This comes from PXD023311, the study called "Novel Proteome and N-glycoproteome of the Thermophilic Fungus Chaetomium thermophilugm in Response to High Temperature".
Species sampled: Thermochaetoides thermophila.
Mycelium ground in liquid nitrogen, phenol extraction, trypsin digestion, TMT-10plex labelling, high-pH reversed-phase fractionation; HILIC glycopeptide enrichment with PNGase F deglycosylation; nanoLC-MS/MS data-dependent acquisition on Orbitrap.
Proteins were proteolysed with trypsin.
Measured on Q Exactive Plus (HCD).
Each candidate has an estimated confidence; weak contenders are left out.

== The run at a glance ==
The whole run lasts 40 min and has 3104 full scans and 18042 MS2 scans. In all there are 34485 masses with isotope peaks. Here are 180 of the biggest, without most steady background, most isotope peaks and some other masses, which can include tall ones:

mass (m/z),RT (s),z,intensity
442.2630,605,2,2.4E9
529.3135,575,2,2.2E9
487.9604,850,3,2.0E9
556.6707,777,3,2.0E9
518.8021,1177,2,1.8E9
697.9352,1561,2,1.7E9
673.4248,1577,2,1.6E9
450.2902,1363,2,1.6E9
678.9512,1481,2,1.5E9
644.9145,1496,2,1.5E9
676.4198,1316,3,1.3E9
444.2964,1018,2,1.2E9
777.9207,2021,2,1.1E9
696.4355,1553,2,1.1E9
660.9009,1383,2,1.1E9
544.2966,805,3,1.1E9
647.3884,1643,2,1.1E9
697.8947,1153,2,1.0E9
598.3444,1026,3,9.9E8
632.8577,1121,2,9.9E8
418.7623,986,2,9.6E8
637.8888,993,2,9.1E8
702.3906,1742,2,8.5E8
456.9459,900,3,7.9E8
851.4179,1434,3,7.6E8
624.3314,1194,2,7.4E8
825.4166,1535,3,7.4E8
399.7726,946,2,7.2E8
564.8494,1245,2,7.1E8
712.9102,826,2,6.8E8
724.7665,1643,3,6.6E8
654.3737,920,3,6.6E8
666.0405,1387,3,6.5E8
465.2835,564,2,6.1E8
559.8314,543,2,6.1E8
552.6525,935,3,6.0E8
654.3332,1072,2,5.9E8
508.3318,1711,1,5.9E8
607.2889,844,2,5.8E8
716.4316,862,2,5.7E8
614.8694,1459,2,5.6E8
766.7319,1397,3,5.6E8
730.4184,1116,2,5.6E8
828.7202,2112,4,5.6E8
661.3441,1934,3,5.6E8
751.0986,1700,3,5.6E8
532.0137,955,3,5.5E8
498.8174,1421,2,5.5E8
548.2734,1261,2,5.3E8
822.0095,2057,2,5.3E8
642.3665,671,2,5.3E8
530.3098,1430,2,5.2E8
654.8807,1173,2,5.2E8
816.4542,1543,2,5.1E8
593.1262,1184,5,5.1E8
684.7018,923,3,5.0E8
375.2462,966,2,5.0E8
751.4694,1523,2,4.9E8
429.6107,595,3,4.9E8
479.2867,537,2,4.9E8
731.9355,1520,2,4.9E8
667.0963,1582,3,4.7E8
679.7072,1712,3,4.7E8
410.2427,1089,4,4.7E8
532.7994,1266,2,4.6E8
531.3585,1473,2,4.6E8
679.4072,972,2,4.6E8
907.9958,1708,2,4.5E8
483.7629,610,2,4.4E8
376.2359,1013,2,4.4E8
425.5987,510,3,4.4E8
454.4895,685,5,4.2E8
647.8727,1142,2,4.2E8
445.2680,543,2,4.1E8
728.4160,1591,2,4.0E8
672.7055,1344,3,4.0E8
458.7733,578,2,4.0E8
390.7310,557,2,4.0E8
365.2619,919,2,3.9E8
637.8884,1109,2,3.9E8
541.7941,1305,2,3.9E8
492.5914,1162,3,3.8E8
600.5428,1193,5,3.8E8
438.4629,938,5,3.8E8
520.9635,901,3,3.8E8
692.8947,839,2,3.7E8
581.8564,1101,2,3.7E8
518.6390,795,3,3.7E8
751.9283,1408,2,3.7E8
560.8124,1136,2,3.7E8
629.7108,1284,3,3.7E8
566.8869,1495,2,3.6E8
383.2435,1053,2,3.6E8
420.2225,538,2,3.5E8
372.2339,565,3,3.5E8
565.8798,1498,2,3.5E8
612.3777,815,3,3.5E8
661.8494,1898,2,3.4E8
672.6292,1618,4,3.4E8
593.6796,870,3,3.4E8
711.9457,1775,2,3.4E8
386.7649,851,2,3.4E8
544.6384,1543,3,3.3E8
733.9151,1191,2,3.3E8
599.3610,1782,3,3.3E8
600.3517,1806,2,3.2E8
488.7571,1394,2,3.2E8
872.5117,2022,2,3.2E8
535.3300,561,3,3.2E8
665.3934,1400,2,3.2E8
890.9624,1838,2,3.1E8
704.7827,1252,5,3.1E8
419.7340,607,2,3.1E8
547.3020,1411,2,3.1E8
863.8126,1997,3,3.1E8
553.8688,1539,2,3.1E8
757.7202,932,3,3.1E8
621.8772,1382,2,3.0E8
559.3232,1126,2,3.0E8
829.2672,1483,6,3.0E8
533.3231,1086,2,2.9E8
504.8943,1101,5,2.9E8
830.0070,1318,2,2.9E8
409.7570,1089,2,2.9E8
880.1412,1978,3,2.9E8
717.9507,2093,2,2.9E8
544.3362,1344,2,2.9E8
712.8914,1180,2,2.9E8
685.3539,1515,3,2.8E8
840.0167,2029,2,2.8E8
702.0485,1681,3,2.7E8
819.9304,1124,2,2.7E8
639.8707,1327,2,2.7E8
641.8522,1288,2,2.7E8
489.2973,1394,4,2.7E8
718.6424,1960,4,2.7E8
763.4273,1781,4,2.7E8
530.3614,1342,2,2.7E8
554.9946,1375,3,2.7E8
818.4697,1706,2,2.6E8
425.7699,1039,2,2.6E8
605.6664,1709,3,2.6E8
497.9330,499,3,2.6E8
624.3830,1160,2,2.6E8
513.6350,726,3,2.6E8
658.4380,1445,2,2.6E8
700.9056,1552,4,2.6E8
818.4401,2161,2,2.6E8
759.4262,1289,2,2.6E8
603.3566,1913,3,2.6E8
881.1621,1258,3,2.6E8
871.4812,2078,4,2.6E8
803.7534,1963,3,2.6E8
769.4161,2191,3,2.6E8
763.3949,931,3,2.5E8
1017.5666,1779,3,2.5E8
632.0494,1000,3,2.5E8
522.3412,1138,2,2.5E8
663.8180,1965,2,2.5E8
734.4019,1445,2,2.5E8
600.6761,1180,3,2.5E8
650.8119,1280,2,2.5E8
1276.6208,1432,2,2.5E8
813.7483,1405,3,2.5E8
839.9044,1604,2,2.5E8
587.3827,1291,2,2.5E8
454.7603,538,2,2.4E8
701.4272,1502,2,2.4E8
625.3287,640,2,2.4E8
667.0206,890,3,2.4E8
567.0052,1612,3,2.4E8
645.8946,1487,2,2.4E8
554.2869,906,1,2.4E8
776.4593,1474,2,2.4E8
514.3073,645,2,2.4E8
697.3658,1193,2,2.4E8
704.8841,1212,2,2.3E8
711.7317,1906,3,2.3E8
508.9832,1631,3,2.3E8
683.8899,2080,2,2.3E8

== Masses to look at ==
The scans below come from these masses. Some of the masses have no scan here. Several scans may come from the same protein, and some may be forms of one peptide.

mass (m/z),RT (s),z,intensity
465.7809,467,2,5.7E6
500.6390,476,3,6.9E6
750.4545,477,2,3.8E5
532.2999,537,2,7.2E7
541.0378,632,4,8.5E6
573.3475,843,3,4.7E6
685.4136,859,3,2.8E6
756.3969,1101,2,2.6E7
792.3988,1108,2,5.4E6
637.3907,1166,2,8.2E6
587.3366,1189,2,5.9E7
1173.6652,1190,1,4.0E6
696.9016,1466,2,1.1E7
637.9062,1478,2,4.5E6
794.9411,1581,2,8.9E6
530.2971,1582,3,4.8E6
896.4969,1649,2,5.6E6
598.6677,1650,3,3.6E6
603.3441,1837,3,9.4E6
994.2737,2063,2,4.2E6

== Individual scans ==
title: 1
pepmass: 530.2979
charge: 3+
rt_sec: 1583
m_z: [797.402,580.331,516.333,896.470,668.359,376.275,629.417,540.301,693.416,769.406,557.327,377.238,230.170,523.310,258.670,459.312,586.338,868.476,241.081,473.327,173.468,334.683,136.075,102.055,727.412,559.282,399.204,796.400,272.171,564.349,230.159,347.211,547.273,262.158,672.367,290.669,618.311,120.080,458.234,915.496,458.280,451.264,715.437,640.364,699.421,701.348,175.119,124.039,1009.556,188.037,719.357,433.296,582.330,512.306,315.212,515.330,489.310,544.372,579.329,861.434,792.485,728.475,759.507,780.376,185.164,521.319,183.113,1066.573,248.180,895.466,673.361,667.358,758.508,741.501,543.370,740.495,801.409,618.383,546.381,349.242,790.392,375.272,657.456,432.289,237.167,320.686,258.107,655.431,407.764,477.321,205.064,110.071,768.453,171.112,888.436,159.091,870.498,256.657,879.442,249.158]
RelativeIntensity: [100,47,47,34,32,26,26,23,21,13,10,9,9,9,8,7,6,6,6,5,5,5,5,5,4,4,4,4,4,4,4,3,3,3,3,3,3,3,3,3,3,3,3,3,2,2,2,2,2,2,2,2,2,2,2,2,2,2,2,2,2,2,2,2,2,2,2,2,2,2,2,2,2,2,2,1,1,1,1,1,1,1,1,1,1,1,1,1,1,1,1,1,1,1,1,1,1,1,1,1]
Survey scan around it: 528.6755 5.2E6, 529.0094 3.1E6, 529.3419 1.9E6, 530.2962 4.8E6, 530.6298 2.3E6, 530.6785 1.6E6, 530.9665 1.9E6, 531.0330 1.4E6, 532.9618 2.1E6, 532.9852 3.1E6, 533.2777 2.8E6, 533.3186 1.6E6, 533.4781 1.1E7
Putative peptide: (tmt)-FYQEVLGM(ox)K(tmt)
Conf.: 99%
From: Lactoylglutathione lyase (CTHT_0043200, G0SAR3, Chaetomium thermophilum)
Fragment assignments: b4 797.402 | y3 580.331 | y3-CH4SO 516.333 | b5 896.470 | b3 668.359 | y1 376.275 | y4-CH4SO 629.417 | b2 540.301 | y4 693.416 | a4 769.406 | b1 377.238 | tag ion 230.170 | y2 523.310 | y3-CH4SO++ 258.670 | y2-CH4SO 459.312 | a5 868.476 | immonium Y 136.075 | immonium E 102.055 | y2-CH4SO++ 230.159 | y4++ 347.211 | y2++ 262.158 | y3++ 290.669 | immonium F 120.080 | a3 640.364 | b6 1009.556 | a2 512.306 | y4-CH4SO++ 315.212 | y5 792.485 | b4-NH3 780.376 | b7 1066.573 | a1 349.242 | QE internal 258.107 | GM(ox) internal 205.064 | LG internal 171.112 | b5-NH3 879.442

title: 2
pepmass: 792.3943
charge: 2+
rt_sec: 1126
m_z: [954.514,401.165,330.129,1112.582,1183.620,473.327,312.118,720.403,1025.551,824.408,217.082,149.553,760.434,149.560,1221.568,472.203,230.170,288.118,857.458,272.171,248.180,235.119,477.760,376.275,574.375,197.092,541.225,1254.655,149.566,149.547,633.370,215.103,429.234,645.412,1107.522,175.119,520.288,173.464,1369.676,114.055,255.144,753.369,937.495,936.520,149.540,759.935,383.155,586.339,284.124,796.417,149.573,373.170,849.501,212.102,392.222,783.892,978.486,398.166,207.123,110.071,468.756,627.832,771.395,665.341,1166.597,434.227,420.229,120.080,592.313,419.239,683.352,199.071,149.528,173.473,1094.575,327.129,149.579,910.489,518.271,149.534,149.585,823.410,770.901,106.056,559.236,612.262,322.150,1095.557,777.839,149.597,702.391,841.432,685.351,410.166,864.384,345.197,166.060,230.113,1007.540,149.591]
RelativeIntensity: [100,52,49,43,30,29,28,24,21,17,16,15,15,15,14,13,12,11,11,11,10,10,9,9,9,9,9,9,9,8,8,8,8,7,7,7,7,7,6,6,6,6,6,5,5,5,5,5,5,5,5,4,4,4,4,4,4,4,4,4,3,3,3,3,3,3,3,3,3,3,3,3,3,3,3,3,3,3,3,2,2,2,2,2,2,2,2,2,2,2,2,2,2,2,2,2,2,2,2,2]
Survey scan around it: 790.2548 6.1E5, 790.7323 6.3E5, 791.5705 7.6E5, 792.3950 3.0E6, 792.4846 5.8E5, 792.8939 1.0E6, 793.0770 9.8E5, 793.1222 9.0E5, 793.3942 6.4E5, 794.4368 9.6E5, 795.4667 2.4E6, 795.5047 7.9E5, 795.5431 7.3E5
Putative peptide: (ac)-ATDAASAPHSLTFPR
Conf.: 99%
From: Ribosomal RNA-processing protein 43 (CTHT_0014300, G0S1P1, Chaetomium thermophilum)
Fragment assignments: y8 954.514 | b4 401.165 | b3 330.129 | y10 1112.582 | y11 1183.620 | b3-H2O 312.118 | y6 720.403 | y9 1025.551 | TD internal 217.082 | b5 472.203 | TDA internal 288.118 | y7 857.458 | y2 272.171 | PH internal 235.119 | y8++ 477.760 | b2-H2O 197.092 | b6-H2O 541.225 | y12 1254.655 | y5 633.370 | b2 215.103 | y7++ 429.234 | y1 175.119 | y4 520.288 | y13 1369.676 | b1 114.055 | y2-NH3 255.144 | y8-NH3 937.495 | b4-H2O 383.155 | a4 373.170 | AAS-H2O internal 212.102 | PH-CO internal 207.123 | immonium H 110.071 | y8-H2O++ 468.756 | y12++ 627.832 | y11-NH3 1166.597 | y7-H2O++ 420.229 | immonium F 120.080 | y11++ 592.313 | y3 419.239 | PHSLTF internal 683.352 | TD-H2O internal 199.071 | y10-H2O 1094.575 | b6 559.236 | b7-H2O 612.262 | PHS internal 322.150 | y10-NH3 1095.557 | y6-H2O 702.391 | y13++ 685.351 | b9 864.384 | AAS internal 230.113 | y9-H2O 1007.540

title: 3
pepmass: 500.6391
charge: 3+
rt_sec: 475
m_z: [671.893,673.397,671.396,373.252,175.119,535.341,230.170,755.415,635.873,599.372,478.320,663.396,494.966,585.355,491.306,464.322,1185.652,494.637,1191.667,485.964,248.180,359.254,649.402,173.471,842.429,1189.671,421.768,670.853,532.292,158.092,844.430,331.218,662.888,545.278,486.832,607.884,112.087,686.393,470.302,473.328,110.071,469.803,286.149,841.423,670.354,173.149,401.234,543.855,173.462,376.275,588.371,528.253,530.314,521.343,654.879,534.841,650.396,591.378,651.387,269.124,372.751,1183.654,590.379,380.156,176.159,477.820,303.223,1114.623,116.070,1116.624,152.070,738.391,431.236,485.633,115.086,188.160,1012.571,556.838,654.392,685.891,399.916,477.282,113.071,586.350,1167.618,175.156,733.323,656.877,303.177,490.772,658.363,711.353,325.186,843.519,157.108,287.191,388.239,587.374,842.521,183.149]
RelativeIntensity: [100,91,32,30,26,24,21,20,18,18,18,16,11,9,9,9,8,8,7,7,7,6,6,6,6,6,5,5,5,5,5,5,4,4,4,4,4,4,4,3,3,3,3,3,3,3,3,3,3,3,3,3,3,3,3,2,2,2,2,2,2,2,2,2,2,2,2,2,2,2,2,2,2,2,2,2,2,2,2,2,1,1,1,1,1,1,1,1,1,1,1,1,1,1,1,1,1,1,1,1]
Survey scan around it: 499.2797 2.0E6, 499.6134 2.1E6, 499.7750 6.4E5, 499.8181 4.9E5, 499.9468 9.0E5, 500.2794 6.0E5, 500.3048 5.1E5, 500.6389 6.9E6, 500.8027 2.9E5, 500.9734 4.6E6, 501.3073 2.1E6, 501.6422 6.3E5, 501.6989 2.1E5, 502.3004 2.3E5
Putative peptide: (tmt)-TGK(tmt)PLNQQR
Conf.: 99%
From: Vacuolar protein sorting-associated protein 1 (CTHT_0061810, G0SFF0, Chaetomium thermophilum)
Fragment assignments: b3++ 373.252 | y1 175.119 | b6++ 535.341 | tag ion 230.170 | y6 755.415 | b7++ 599.372 | b5++ 478.320 | b8++ 663.396 | precursor-NH3+++ 494.966 | y8++ 585.355 | precursor-H2O+++ 494.637 | y1-NH3 158.092 | b1 331.218 | y4 545.278 | immonium R-NH3 112.087 | b5-NH3++ iso1 470.302 | b5-NH3++ 469.803 | y2-NH3 286.149 | y4-NH3 528.253 | a1 303.223 | y6-NH3 738.391 | y3 431.236 | y7++ 556.838 | b8-H2O++ 654.392 | y2 303.177 | y5 658.363 | PLN internal 325.186 | y1-H2O 157.108 | b2 388.239

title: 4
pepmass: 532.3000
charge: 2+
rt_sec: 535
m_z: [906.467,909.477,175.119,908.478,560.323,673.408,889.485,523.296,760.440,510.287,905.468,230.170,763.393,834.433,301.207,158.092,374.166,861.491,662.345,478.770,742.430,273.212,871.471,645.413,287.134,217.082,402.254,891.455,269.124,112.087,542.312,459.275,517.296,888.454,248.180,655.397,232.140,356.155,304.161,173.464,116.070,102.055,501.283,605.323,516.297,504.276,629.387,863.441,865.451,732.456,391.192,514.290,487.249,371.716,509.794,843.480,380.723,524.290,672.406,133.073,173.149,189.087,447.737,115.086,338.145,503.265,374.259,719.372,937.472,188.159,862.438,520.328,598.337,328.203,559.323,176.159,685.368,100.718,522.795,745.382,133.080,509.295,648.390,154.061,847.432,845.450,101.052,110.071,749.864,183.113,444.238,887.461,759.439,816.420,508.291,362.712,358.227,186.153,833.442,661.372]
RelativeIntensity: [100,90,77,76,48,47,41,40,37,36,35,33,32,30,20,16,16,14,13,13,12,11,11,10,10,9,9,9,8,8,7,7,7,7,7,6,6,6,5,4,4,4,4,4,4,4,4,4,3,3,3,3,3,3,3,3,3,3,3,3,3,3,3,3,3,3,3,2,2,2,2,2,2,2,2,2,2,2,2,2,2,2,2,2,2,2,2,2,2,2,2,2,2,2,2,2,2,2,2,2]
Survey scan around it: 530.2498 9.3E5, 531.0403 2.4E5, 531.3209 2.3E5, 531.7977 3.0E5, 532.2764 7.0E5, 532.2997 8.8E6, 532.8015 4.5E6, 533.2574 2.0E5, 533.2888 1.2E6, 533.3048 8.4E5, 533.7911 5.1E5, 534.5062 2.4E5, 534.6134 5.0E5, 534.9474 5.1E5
Putative peptide: (tmt)-ATGTLSER
Conf.: 99%
From: Vacuolar protein sorting-associated protein 1 (CTHT_0061810, G0SFF0, Chaetomium thermophilum)
Fragment assignments: y1 175.119 | b4 560.323 | b5 673.408 | b7 889.485 | precursor-H2O++ 523.296 | b6 760.440 | tag ion 230.170 | y7 763.393 | b1 301.207 | y1-NH3 158.092 | y3-NH3 374.166 | a7 861.491 | y6 662.345 | b6-H2O 742.430 | a1 273.212 | b7-H2O 871.471 | a5 645.413 | y2-NH3 287.134 | SE internal 217.082 | b2 402.254 | immonium R-NH3 112.087 | b4-H2O 542.312 | b3 459.275 | b5-H2O 655.397 | y2 304.161 | immonium E 102.055 | y5 605.323 | y4 504.276 | y3 391.192 | y4-NH3 487.249 | SE-CO internal 189.087 | a2 374.259 | y7-H2O 745.382

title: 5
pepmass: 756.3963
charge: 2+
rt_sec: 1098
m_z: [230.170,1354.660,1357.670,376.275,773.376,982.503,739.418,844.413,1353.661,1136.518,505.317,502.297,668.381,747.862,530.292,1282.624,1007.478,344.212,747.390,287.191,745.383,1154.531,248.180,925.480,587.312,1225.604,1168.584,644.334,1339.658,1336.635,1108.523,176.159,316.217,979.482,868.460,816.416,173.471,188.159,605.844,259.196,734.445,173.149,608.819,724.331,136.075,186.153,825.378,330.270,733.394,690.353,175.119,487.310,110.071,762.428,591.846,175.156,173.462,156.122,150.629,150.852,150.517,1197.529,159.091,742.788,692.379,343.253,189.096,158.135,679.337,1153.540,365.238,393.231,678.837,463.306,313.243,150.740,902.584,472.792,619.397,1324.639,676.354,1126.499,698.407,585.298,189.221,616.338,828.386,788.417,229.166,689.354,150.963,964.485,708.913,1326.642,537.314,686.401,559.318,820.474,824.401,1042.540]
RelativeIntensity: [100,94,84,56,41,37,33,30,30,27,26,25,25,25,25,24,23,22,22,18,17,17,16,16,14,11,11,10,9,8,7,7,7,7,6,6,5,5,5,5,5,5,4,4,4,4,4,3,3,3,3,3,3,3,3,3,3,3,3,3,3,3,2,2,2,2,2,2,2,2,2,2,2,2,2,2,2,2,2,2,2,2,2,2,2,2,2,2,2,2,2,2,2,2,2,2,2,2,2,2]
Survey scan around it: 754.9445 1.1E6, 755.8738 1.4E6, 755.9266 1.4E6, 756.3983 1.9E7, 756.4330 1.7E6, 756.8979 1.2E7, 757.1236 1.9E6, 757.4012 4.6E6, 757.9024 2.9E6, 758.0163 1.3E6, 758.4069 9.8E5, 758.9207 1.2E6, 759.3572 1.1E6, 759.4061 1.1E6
Putative peptide: (tmt)-GGWGGEAYEK(tmt)
Conf.: 99%
From: Thymidylate kinase (CTHT_0050470, G0SD19, Chaetomium thermophilum)
Fragment assignments: tag ion 230.170 | y1 376.275 | b6 773.376 | y7 982.503 | y4 739.418 | b7 844.413 | b9 1136.518 | y2 505.317 | a3 502.297 | y3 668.381 | b3 530.292 | b8 1007.478 | b2 344.212 | precursor-H2O++ 747.390 | b1 287.191 | a6 745.383 | y6 925.480 | b4 587.312 | y9 1225.604 | y8 1168.584 | b5 644.334 | a9 1108.523 | a2 316.217 | a8 979.482 | y5 868.460 | a7 816.416 | a1 259.196 | immonium Y 136.075 | y2-H2O 487.310 | immonium W 159.091 | a5 616.338 | y7-H2O 964.485 | a4 559.318

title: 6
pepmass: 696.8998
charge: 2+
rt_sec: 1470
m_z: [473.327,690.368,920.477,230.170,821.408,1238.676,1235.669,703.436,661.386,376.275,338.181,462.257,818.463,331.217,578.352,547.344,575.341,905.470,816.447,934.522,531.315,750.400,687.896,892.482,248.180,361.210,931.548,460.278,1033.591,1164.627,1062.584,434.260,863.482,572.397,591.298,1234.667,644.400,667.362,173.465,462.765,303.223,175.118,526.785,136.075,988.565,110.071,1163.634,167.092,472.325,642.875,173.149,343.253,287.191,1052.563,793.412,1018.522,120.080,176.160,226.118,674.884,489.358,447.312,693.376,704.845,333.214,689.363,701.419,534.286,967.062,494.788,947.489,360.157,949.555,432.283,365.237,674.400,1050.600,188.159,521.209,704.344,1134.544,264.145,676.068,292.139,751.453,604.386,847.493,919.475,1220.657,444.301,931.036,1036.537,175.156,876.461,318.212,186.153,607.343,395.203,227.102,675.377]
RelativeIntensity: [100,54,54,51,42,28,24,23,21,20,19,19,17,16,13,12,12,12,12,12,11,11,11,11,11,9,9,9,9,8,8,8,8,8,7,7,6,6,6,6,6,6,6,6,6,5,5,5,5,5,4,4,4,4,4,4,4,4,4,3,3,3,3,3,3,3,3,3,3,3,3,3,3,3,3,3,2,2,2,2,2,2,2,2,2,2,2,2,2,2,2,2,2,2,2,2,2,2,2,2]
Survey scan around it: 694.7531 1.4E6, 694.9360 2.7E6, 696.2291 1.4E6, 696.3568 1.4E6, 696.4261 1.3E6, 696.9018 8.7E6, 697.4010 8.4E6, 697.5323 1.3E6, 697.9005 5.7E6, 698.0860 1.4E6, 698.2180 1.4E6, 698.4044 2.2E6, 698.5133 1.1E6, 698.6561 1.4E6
Putative peptide: (tmt)-TMIDMVPK(tmt)
Conf.: 99%
From: Vacuolar protein sorting-associated protein 1 (CTHT_0061810, G0SFF0, Chaetomium thermophilum)
Fragment assignments: y2 473.327 | b4 690.368 | b6 920.477 | tag ion 230.170 | b5 821.408 | y4 703.436 | y1 376.275 | b2 462.257 | y5 818.463 | b1 331.217 | a3 547.344 | b3 575.341 | precursor-H2O++ 687.896 | a6 892.482 | y6 931.548 | y7 1062.584 | a2 434.260 | y3 572.397 | a1 303.223 | a5 793.412 | MID internal 360.157

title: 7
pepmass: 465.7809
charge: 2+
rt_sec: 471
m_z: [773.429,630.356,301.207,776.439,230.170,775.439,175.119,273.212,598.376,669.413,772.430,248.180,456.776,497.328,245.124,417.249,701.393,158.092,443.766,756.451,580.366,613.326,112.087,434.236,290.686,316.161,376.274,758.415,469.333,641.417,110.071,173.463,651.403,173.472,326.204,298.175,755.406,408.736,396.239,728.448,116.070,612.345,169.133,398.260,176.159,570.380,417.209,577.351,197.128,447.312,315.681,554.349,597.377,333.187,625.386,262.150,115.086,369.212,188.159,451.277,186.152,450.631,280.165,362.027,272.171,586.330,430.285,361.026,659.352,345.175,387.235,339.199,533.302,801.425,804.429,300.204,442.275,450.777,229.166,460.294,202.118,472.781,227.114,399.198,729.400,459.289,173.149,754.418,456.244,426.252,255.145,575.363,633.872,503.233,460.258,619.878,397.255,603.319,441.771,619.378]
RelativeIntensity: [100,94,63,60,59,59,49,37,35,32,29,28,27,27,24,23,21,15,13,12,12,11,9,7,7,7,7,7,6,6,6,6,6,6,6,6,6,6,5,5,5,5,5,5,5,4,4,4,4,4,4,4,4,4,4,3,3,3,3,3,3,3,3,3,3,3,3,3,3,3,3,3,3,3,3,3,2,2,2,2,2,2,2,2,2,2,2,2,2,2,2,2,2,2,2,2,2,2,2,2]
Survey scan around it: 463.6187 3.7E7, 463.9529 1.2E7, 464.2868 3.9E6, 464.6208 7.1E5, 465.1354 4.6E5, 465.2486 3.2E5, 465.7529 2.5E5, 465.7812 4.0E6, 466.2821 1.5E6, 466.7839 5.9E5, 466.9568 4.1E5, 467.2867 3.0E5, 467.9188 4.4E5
Putative peptide: (tmt)-APVTASR
Conf.: 99%
From: Thymidylate kinase (CTHT_0050470, G0SD19, Chaetomium thermophilum)
Fragment assignments: y6 630.356 | b1 301.207 | tag ion 230.170 | y1 175.119 | a1 273.212 | b4 598.376 | b5 669.413 | precursor-H2O++ 456.776 | b3 497.328 | y2-NH3 245.124 | y1-NH3 158.092 | b6 756.451 | b4-H2O 580.366 | y6-NH3 613.326 | immonium R-NH3 112.087 | y4 434.236 | y3-NH3 316.161 | a3 469.333 | a5 641.417 | b5-H2O 651.403 | PVT internal 298.175 | a6 728.448 | y6-H2O 612.345 | PV-CO internal 169.133 | b2 398.260 | a4 570.380 | y4-NH3 417.209 | PV internal 197.128 | y6++ 315.681 | y3 333.187 | y2 262.150 | PVTA internal 369.212 | PVT-H2O internal 280.165 | y5 533.302 | PVTAS internal 456.244

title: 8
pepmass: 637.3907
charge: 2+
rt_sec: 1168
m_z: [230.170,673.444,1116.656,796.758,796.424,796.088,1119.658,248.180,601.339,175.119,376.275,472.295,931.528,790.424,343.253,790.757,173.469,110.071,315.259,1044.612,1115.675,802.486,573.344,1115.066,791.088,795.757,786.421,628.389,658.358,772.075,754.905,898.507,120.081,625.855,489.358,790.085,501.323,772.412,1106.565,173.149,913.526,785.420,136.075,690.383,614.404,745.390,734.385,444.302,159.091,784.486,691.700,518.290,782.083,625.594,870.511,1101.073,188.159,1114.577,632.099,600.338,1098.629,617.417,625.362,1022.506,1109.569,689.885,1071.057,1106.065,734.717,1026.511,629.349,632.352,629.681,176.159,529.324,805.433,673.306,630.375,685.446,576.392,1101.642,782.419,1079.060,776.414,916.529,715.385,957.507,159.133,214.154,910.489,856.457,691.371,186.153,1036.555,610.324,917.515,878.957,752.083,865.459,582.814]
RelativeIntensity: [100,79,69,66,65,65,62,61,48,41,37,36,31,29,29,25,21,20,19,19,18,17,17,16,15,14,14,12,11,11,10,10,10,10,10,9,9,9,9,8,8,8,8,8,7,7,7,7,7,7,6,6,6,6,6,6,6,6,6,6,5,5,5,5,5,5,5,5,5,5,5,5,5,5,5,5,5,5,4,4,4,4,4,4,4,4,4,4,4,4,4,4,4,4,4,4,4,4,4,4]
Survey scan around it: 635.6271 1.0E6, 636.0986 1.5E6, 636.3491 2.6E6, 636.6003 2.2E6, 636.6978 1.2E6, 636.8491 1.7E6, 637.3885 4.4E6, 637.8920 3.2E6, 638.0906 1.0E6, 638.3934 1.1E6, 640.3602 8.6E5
Putative peptide: (tmt)-LEEPSLK(tmt)
Conf.: 99%
From: Vacuolar protein sorting-associated protein 1 (CTHT_0061810, G0SFF0, Chaetomium thermophilum)
Fragment assignments: tag ion 230.170 | y4 673.444 | b3 601.339 | y1 376.275 | b2 472.295 | y6 931.528 | b1 343.253 | a1 315.259 | y5 802.486 | a3 573.344 | precursor-H2O++ 628.389 | b6 898.507 | y2 489.358 | y6-H2O 913.526 | b5 785.420 | a2 444.302 | a6 870.511 | y3 576.392

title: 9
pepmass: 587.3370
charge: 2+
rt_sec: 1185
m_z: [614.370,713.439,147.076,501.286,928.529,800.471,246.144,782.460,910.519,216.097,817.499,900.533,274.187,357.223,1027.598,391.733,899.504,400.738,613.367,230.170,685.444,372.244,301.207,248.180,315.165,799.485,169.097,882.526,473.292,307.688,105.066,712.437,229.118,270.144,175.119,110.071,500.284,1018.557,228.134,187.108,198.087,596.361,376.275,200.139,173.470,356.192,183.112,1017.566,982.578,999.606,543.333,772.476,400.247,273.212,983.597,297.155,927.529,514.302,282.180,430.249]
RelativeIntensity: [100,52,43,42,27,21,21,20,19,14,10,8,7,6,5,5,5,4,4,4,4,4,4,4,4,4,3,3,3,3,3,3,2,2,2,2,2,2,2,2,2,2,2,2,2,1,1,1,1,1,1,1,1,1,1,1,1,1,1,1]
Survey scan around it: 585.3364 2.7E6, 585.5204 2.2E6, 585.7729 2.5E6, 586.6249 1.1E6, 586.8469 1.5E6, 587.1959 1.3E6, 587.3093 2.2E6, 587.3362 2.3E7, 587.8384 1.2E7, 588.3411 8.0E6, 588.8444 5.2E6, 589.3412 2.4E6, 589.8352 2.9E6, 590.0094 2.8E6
Putative peptide: (tmt)-AAEIVSQVQ
Conf.: 99%
From: Vacuolar protein sorting-associated protein 1 (CTHT_0061810, G0SFF0, Chaetomium thermophilum)
Fragment assignments: b4 614.370 | b5 713.439 | y1 147.076 | b3 501.286 | b7 928.529 | b6 800.471 | y2 246.144 | b6-H2O 782.460 | b7-H2O 910.519 | SQ internal 216.097 | a7 900.533 | b8 1027.598 | tag ion 230.170 | a5 685.444 | b2 372.244 | b1 301.207 | VSQ internal 315.165 | VS-H2O internal 169.097 | a3 473.292 | y2-NH3 229.118 | y2-H2O 228.134 | VS internal 187.108 | SQ-H2O internal 198.087 | b4-H2O 596.361 | y3-H2O 356.192 | a8 999.606 | a6 772.476 | a1 273.212 | VSQ-H2O internal 297.155

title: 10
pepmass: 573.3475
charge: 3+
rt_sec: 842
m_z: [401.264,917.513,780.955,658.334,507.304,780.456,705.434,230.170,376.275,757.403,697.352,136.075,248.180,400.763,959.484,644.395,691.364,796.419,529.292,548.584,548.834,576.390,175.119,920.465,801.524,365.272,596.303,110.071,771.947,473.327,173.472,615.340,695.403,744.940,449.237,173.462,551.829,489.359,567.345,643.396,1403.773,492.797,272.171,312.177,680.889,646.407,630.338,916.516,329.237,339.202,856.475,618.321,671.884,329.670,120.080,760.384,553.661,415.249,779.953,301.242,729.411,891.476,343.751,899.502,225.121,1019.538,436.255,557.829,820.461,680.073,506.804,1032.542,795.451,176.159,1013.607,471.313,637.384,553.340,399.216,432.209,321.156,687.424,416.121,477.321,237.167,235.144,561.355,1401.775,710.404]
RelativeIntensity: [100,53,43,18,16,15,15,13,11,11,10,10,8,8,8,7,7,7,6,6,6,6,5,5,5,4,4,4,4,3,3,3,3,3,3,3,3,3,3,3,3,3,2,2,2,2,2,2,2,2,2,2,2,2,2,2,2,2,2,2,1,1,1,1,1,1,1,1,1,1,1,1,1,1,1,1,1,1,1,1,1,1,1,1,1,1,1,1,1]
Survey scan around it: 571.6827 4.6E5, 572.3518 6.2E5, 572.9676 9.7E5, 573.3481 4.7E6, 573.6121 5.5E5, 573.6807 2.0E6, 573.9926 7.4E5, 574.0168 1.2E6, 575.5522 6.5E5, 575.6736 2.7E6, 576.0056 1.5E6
Putative peptide: (tmt)-VK(tmt)DPN(deam)ESIK(tmt)
Conf.: 99%
From: Lactoylglutathione lyase (CTHT_0043200, G0SAR3, Chaetomium thermophilum)
Fragment assignments: b3++ 401.264 | y6 917.513 | b5++ 507.304 | y4 705.434 | tag ion 230.170 | y1 376.275 | y3 576.390 | b3 801.524 | b7++ 615.340 | y8++ 695.403 | y2 489.359 | precursor-H2O+++ 567.345 | b1 329.237 | b8++ 671.884 | a1 301.242 | b2++ 343.751 | y6-H2O 899.502 | y5 820.461 | y7 1032.542 | b5 1013.607 | y4-H2O 687.424

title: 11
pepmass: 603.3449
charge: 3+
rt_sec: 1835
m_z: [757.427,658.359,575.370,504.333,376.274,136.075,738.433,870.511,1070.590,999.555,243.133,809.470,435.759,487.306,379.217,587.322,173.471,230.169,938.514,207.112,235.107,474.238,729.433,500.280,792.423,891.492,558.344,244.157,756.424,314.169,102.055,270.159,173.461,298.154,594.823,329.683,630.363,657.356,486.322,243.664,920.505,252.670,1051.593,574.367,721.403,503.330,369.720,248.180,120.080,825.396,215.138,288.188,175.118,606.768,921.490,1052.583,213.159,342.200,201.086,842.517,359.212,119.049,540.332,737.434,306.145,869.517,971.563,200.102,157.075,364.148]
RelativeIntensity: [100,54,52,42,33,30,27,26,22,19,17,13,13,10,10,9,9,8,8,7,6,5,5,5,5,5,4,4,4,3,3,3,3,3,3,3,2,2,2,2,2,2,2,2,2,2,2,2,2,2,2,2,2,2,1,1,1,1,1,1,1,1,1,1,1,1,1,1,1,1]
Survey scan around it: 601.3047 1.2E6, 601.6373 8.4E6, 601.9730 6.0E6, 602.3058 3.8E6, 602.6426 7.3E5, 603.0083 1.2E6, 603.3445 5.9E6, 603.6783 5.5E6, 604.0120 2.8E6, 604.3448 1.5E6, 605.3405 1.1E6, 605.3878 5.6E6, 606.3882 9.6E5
Putative peptide: (tmt)-EDLAVLEAYAQK(tmt)
Conf.: 99%
From: NEDD8-activating enzyme E1 regulatory subunit (CTHT_0033830, G0S5W2, Chaetomium thermophilum)
Fragment assignments: b5 757.427 | b4 658.359 | y3 575.370 | y2 504.333 | y1 376.274 | immonium Y 136.075 | y4 738.433 | b6 870.511 | b8 1070.590 | b7 999.555 | LE internal 243.133 | y5 809.470 | y2-NH3 487.306 | b3 587.322 | tag ion 230.169 | y6 938.514 | AY-CO internal 207.112 | AY internal 235.107 | b2 474.238 | a5 729.433 | y3-NH3 558.344 | y2-NH3++ 244.157 | LEA internal 314.169 | immonium E 102.055 | a4 630.363 | y2-H2O 486.322 | y6-H2O 920.505 | y2++ 252.670 | y7 1051.593 | y4-NH3 721.403 | y4++ 369.720 | LE-CO internal 215.138 | y3++ 288.188 | y6-NH3 921.490 | b8-H2O 1052.583 | VL internal 213.159 | VLE internal 342.200 | EA internal 201.086 | a6 842.517 | b1 359.212 | AYA internal 306.145 | a7 971.563 | AQ internal 200.102 | EAY internal 364.148

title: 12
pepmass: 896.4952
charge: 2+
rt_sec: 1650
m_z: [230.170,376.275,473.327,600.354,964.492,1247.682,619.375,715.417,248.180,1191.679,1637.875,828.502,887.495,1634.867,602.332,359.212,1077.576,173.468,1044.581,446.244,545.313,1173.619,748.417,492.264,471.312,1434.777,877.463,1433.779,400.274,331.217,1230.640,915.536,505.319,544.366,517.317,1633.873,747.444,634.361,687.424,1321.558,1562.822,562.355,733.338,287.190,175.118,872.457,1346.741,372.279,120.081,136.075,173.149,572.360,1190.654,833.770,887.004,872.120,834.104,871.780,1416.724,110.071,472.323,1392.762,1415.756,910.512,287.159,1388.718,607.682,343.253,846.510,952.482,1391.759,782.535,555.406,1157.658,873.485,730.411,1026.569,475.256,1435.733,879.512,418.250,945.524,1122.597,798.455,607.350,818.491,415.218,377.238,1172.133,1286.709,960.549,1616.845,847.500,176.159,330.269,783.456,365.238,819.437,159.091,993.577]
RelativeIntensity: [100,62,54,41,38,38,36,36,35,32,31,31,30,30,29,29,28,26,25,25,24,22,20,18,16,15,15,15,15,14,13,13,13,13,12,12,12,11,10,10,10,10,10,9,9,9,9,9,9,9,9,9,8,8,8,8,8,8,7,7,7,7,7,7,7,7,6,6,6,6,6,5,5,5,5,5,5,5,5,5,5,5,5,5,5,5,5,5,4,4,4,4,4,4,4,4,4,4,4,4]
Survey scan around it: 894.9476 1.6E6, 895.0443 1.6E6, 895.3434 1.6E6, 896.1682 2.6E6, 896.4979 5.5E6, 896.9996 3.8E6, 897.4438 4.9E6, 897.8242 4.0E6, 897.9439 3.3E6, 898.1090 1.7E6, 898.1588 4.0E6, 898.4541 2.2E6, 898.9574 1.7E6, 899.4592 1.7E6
Putative peptide: (tmt)-ESVGLLSEEGWK(tmt)
Conf.: 99%
From: Enoyl-CoA hydratase-like protein (CTHT_0007130, G0RYL6, Chaetomium thermophilum)
Fragment assignments: tag ion 230.170 | y1 376.275 | y6 964.492 | y9 1247.682 | y3 619.375 | b5 715.417 | b6 828.502 | precursor-H2O++ 887.495 | b4 602.332 | b1 359.212 | y7 1077.576 | b8 1044.581 | b2 446.244 | b3 545.313 | b9 1173.619 | y4 748.417 | y11 iso1 1434.777 | y5 877.463 | y11 1433.779 | a1 331.217 | b10 1230.640 | b7 915.536 | a3 517.317 | a5 687.424 | y2 562.355 | y10 1346.741 | y8 1190.654 | b11 1416.724 | a11 1388.718 | y4-H2O 730.411 | b8-H2O 1026.569 | a2 418.250 | immonium W 159.091
Likely co-fragmented peptide: (tmt)-GIAEPTFVLEEK(tmt), charge 2, m/z 896.02; its peaks: b2 400.274 | b3 471.312 | y2 505.319 | b4 600.354 | y3 634.361 | y4 747.444 | b6 798.455 | y5 846.510 | b7 945.524 | y6 993.577 | y8 1191.679 | b10 1286.709 | y10 1391.759 | b11 1415.756

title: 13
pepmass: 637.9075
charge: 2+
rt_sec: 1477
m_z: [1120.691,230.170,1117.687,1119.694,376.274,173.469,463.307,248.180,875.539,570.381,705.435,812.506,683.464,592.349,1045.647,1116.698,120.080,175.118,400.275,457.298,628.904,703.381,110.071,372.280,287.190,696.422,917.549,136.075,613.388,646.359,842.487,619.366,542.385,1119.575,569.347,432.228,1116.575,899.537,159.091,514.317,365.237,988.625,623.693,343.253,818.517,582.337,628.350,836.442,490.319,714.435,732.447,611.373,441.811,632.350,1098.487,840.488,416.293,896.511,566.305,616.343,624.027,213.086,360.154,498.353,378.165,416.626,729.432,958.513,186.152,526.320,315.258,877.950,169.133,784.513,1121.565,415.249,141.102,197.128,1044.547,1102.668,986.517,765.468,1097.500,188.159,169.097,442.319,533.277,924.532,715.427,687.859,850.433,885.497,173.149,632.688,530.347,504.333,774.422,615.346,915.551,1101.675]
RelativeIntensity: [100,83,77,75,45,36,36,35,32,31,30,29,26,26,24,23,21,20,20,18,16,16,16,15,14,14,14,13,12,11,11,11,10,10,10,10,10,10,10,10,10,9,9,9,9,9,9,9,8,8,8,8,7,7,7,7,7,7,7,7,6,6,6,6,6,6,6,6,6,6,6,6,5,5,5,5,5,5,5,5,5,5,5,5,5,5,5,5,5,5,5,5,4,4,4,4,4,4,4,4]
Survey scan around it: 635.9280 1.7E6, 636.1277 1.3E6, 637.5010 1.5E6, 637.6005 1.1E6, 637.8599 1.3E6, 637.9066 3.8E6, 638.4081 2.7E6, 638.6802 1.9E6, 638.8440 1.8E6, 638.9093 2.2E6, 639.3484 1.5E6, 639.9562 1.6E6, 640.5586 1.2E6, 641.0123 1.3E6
Putative peptide: (tmt)-GLGLLESK(tmt)
Conf.: 99%
From: Peptide hydrolase (CTHT_0026040, G0S6A3, Chaetomium thermophilum)
Fragment assignments: tag ion 230.170 | y1 376.274 | y2 463.307 | y6 875.539 | b4 570.381 | y4 705.435 | b6 812.506 | b5 683.464 | y3 592.349 | b2 400.275 | b3 457.298 | precursor-H2O++ 628.904 | a2 372.280 | b1 287.190 | a4 542.385 | b7 899.537 | y7 988.625 | y5 818.517 | a6 784.513

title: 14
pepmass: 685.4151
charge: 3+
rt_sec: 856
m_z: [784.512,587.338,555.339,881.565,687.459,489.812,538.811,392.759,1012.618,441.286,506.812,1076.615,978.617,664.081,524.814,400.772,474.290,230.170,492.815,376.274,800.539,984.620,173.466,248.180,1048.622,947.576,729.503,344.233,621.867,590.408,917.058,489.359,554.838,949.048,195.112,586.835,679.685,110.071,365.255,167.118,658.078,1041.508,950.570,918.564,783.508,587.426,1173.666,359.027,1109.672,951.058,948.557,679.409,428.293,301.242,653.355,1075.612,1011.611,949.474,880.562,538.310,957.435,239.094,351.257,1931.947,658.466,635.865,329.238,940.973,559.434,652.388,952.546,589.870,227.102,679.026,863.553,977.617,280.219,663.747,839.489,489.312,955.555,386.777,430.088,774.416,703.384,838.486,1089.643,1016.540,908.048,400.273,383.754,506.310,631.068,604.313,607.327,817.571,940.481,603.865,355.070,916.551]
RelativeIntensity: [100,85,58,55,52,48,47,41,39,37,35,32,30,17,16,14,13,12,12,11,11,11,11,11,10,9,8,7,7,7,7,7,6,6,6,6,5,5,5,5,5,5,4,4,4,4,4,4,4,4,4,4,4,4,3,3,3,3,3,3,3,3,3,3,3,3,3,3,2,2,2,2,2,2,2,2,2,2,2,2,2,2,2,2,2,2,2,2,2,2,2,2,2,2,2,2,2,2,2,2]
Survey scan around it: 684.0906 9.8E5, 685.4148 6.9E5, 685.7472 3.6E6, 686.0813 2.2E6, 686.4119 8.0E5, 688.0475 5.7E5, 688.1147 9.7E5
Putative peptide: (tmt)-K(tmt)AAAM(ox)EPPPPTLK(tmt)
Conf.: 99%
From: Vacuolar protein sorting-associated protein 1 (CTHT_0061810, G0SFF0, Chaetomium thermophilum)
Fragment assignments: y5 784.512 | b7++ 587.338 | y6 881.565 | y4 687.459 | y7++ 489.812 | b6++ 538.811 | y5++ 392.759 | b6-CH4SO 1012.618 | y6++ 441.286 | b6 1076.615 | y7 978.617 | precursor-CH4SO+++ 664.081 | b4++ 400.772 | b5++ 474.290 | tag ion 230.170 | y1 376.274 | b4 800.539 | a6 1048.622 | b5 947.576 | b3 729.503 | y4++ 344.233 | y3 590.408 | y2 489.359 | PP internal 195.112 | b3++ 365.255 | PP-CO internal 167.118 | b4-NH3 783.508 | b1 587.426 | b7 1173.666 | b7-CH4SO 1109.672 | precursor-H2O+++ 679.409 | b2 658.466 | b8++ 635.865 | a1 559.434 | EP internal 227.102 | y6-H2O 863.553 | y8-H2O 1089.643 | y5-H2O++ 383.754

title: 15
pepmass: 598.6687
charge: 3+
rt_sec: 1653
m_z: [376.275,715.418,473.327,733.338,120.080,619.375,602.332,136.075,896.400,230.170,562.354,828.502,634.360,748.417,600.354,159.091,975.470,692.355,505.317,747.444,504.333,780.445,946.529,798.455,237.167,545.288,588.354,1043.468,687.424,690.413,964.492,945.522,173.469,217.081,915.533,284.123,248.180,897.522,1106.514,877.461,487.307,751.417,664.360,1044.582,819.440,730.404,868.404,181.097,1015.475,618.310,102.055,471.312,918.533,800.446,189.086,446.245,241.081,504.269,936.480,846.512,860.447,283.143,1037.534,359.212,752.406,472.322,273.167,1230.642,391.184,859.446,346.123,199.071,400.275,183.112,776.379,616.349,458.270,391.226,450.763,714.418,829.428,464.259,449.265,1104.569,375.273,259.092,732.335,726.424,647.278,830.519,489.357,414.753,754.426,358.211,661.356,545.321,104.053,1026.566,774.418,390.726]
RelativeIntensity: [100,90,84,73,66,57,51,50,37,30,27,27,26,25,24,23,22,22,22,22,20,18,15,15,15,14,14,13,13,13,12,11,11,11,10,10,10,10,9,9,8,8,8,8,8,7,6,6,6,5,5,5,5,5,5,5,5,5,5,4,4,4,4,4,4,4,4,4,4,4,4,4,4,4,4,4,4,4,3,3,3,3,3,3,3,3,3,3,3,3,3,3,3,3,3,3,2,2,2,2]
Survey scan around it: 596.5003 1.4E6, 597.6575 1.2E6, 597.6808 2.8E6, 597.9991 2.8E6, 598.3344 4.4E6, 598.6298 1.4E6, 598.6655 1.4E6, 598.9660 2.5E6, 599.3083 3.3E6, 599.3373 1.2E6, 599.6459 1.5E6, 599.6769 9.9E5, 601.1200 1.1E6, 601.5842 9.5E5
Putative peptide: (tmt)-ESVGLLSEEGWK(tmt) at M+2
Conf.: 99%
From: Enoyl-CoA hydratase-like protein (CTHT_0007130, G0RYL6, Chaetomium thermophilum)
Fragment assignments: y1 376.275 | b5 715.418 | y3 619.375 | b4 602.332 | tag ion 230.170 | y2 562.354 | b6 828.502 | y4 748.417 | immonium W 159.091 | a5 687.424 | y6 964.492 | b7 915.533 | b7-H2O 897.522 | y5 877.461 | b8 1044.582 | y4-H2O 730.404 | immonium E 102.055 | b2 446.245 | y5-H2O iso1 860.447 | b1 359.212 | y2-NH3++ 273.167 | b10 1230.642 | y5-H2O 859.446 | SEE internal 346.123 | b8-H2O 1026.566

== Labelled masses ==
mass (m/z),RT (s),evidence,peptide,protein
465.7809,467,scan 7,(tmt)-APVTASR,Thymidylate kinase (G0SD19)
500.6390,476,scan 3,(tmt)-TGK(tmt)PLNQQR,Vacuolar protein sorting-associated protein 1 (G0SFF0)
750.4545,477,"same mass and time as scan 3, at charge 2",(tmt)-TGK(tmt)PLNQQR,Vacuolar protein sorting-associated protein 1 (G0SFF0)
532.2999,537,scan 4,(tmt)-ATGTLSER,Vacuolar protein sorting-associated protein 1 (G0SFF0)
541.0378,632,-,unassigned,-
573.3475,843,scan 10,(tmt)-VK(tmt)DPN(deam)ESIK(tmt),Lactoylglutathione lyase (G0SAR3)
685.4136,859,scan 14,(tmt)-K(tmt)AAAM(ox)EPPPPTLK(tmt),Vacuolar protein sorting-associated protein 1 (G0SFF0)
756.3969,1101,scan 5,(tmt)-GGWGGEAYEK(tmt),Thymidylate kinase (G0SD19)
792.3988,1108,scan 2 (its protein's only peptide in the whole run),(ac)-ATDAASAPHSLTFPR,Ribosomal RNA-processing protein 43 (G0S1P1) (rests on one peptide)
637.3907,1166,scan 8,(tmt)-LEEPSLK(tmt),Vacuolar protein sorting-associated protein 1 (G0SFF0)
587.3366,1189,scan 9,(tmt)-AAEIVSQVQ,Vacuolar protein sorting-associated protein 1 (G0SFF0)
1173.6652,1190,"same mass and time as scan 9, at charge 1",(tmt)-AAEIVSQVQ,Vacuolar protein sorting-associated protein 1 (G0SFF0)
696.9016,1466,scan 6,(tmt)-TMIDMVPK(tmt),Vacuolar protein sorting-associated protein 1 (G0SFF0)
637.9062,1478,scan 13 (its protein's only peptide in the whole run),(tmt)-GLGLLESK(tmt),Peptide hydrolase (G0S6A3) (rests on one peptide)
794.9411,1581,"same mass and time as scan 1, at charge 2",(tmt)-FYQEVLGM(ox)K(tmt),Lactoylglutathione lyase (G0SAR3)
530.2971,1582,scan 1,(tmt)-FYQEVLGM(ox)K(tmt),Lactoylglutathione lyase (G0SAR3)
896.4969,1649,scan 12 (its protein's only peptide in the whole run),(tmt)-ESVGLLSEEGWK(tmt),Enoyl-CoA hydratase-like protein (G0RYL6) (rests on one peptide)
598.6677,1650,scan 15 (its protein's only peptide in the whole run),(tmt)-ESVGLLSEEGWK(tmt) at M+2,Enoyl-CoA hydratase-like protein (G0RYL6) (rests on one peptide)
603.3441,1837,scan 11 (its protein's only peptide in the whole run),(tmt)-EDLAVLEAYAQK(tmt),NEDD8-activating enzyme E1 regulatory subunit (G0S5W2) (rests on one peptide)
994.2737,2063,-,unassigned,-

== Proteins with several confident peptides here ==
- Scans 1 and 10: 2 peptides of Lactoylglutathione lyase (CTHT_0043200, G0SAR3, Chaetomium thermophilum). These scans cover residues 19-27 and 187-195 of its 325 residues.
- Scans 3, 4, 6, 8, 9 and 14: 6 peptides of Vacuolar protein sorting-associated protein 1 (CTHT_0061810, G0SFF0, Chaetomium thermophilum). These scans cover residues 451-457, 552-560, 586-606, 628-635 and 690-698 of its 698 residues.
- Scans 5 and 7: 2 peptides of Thymidylate kinase (CTHT_0050470, G0SD19, Chaetomium thermophilum). These scans cover residues 183-192 and 216-222 of its 296 residues.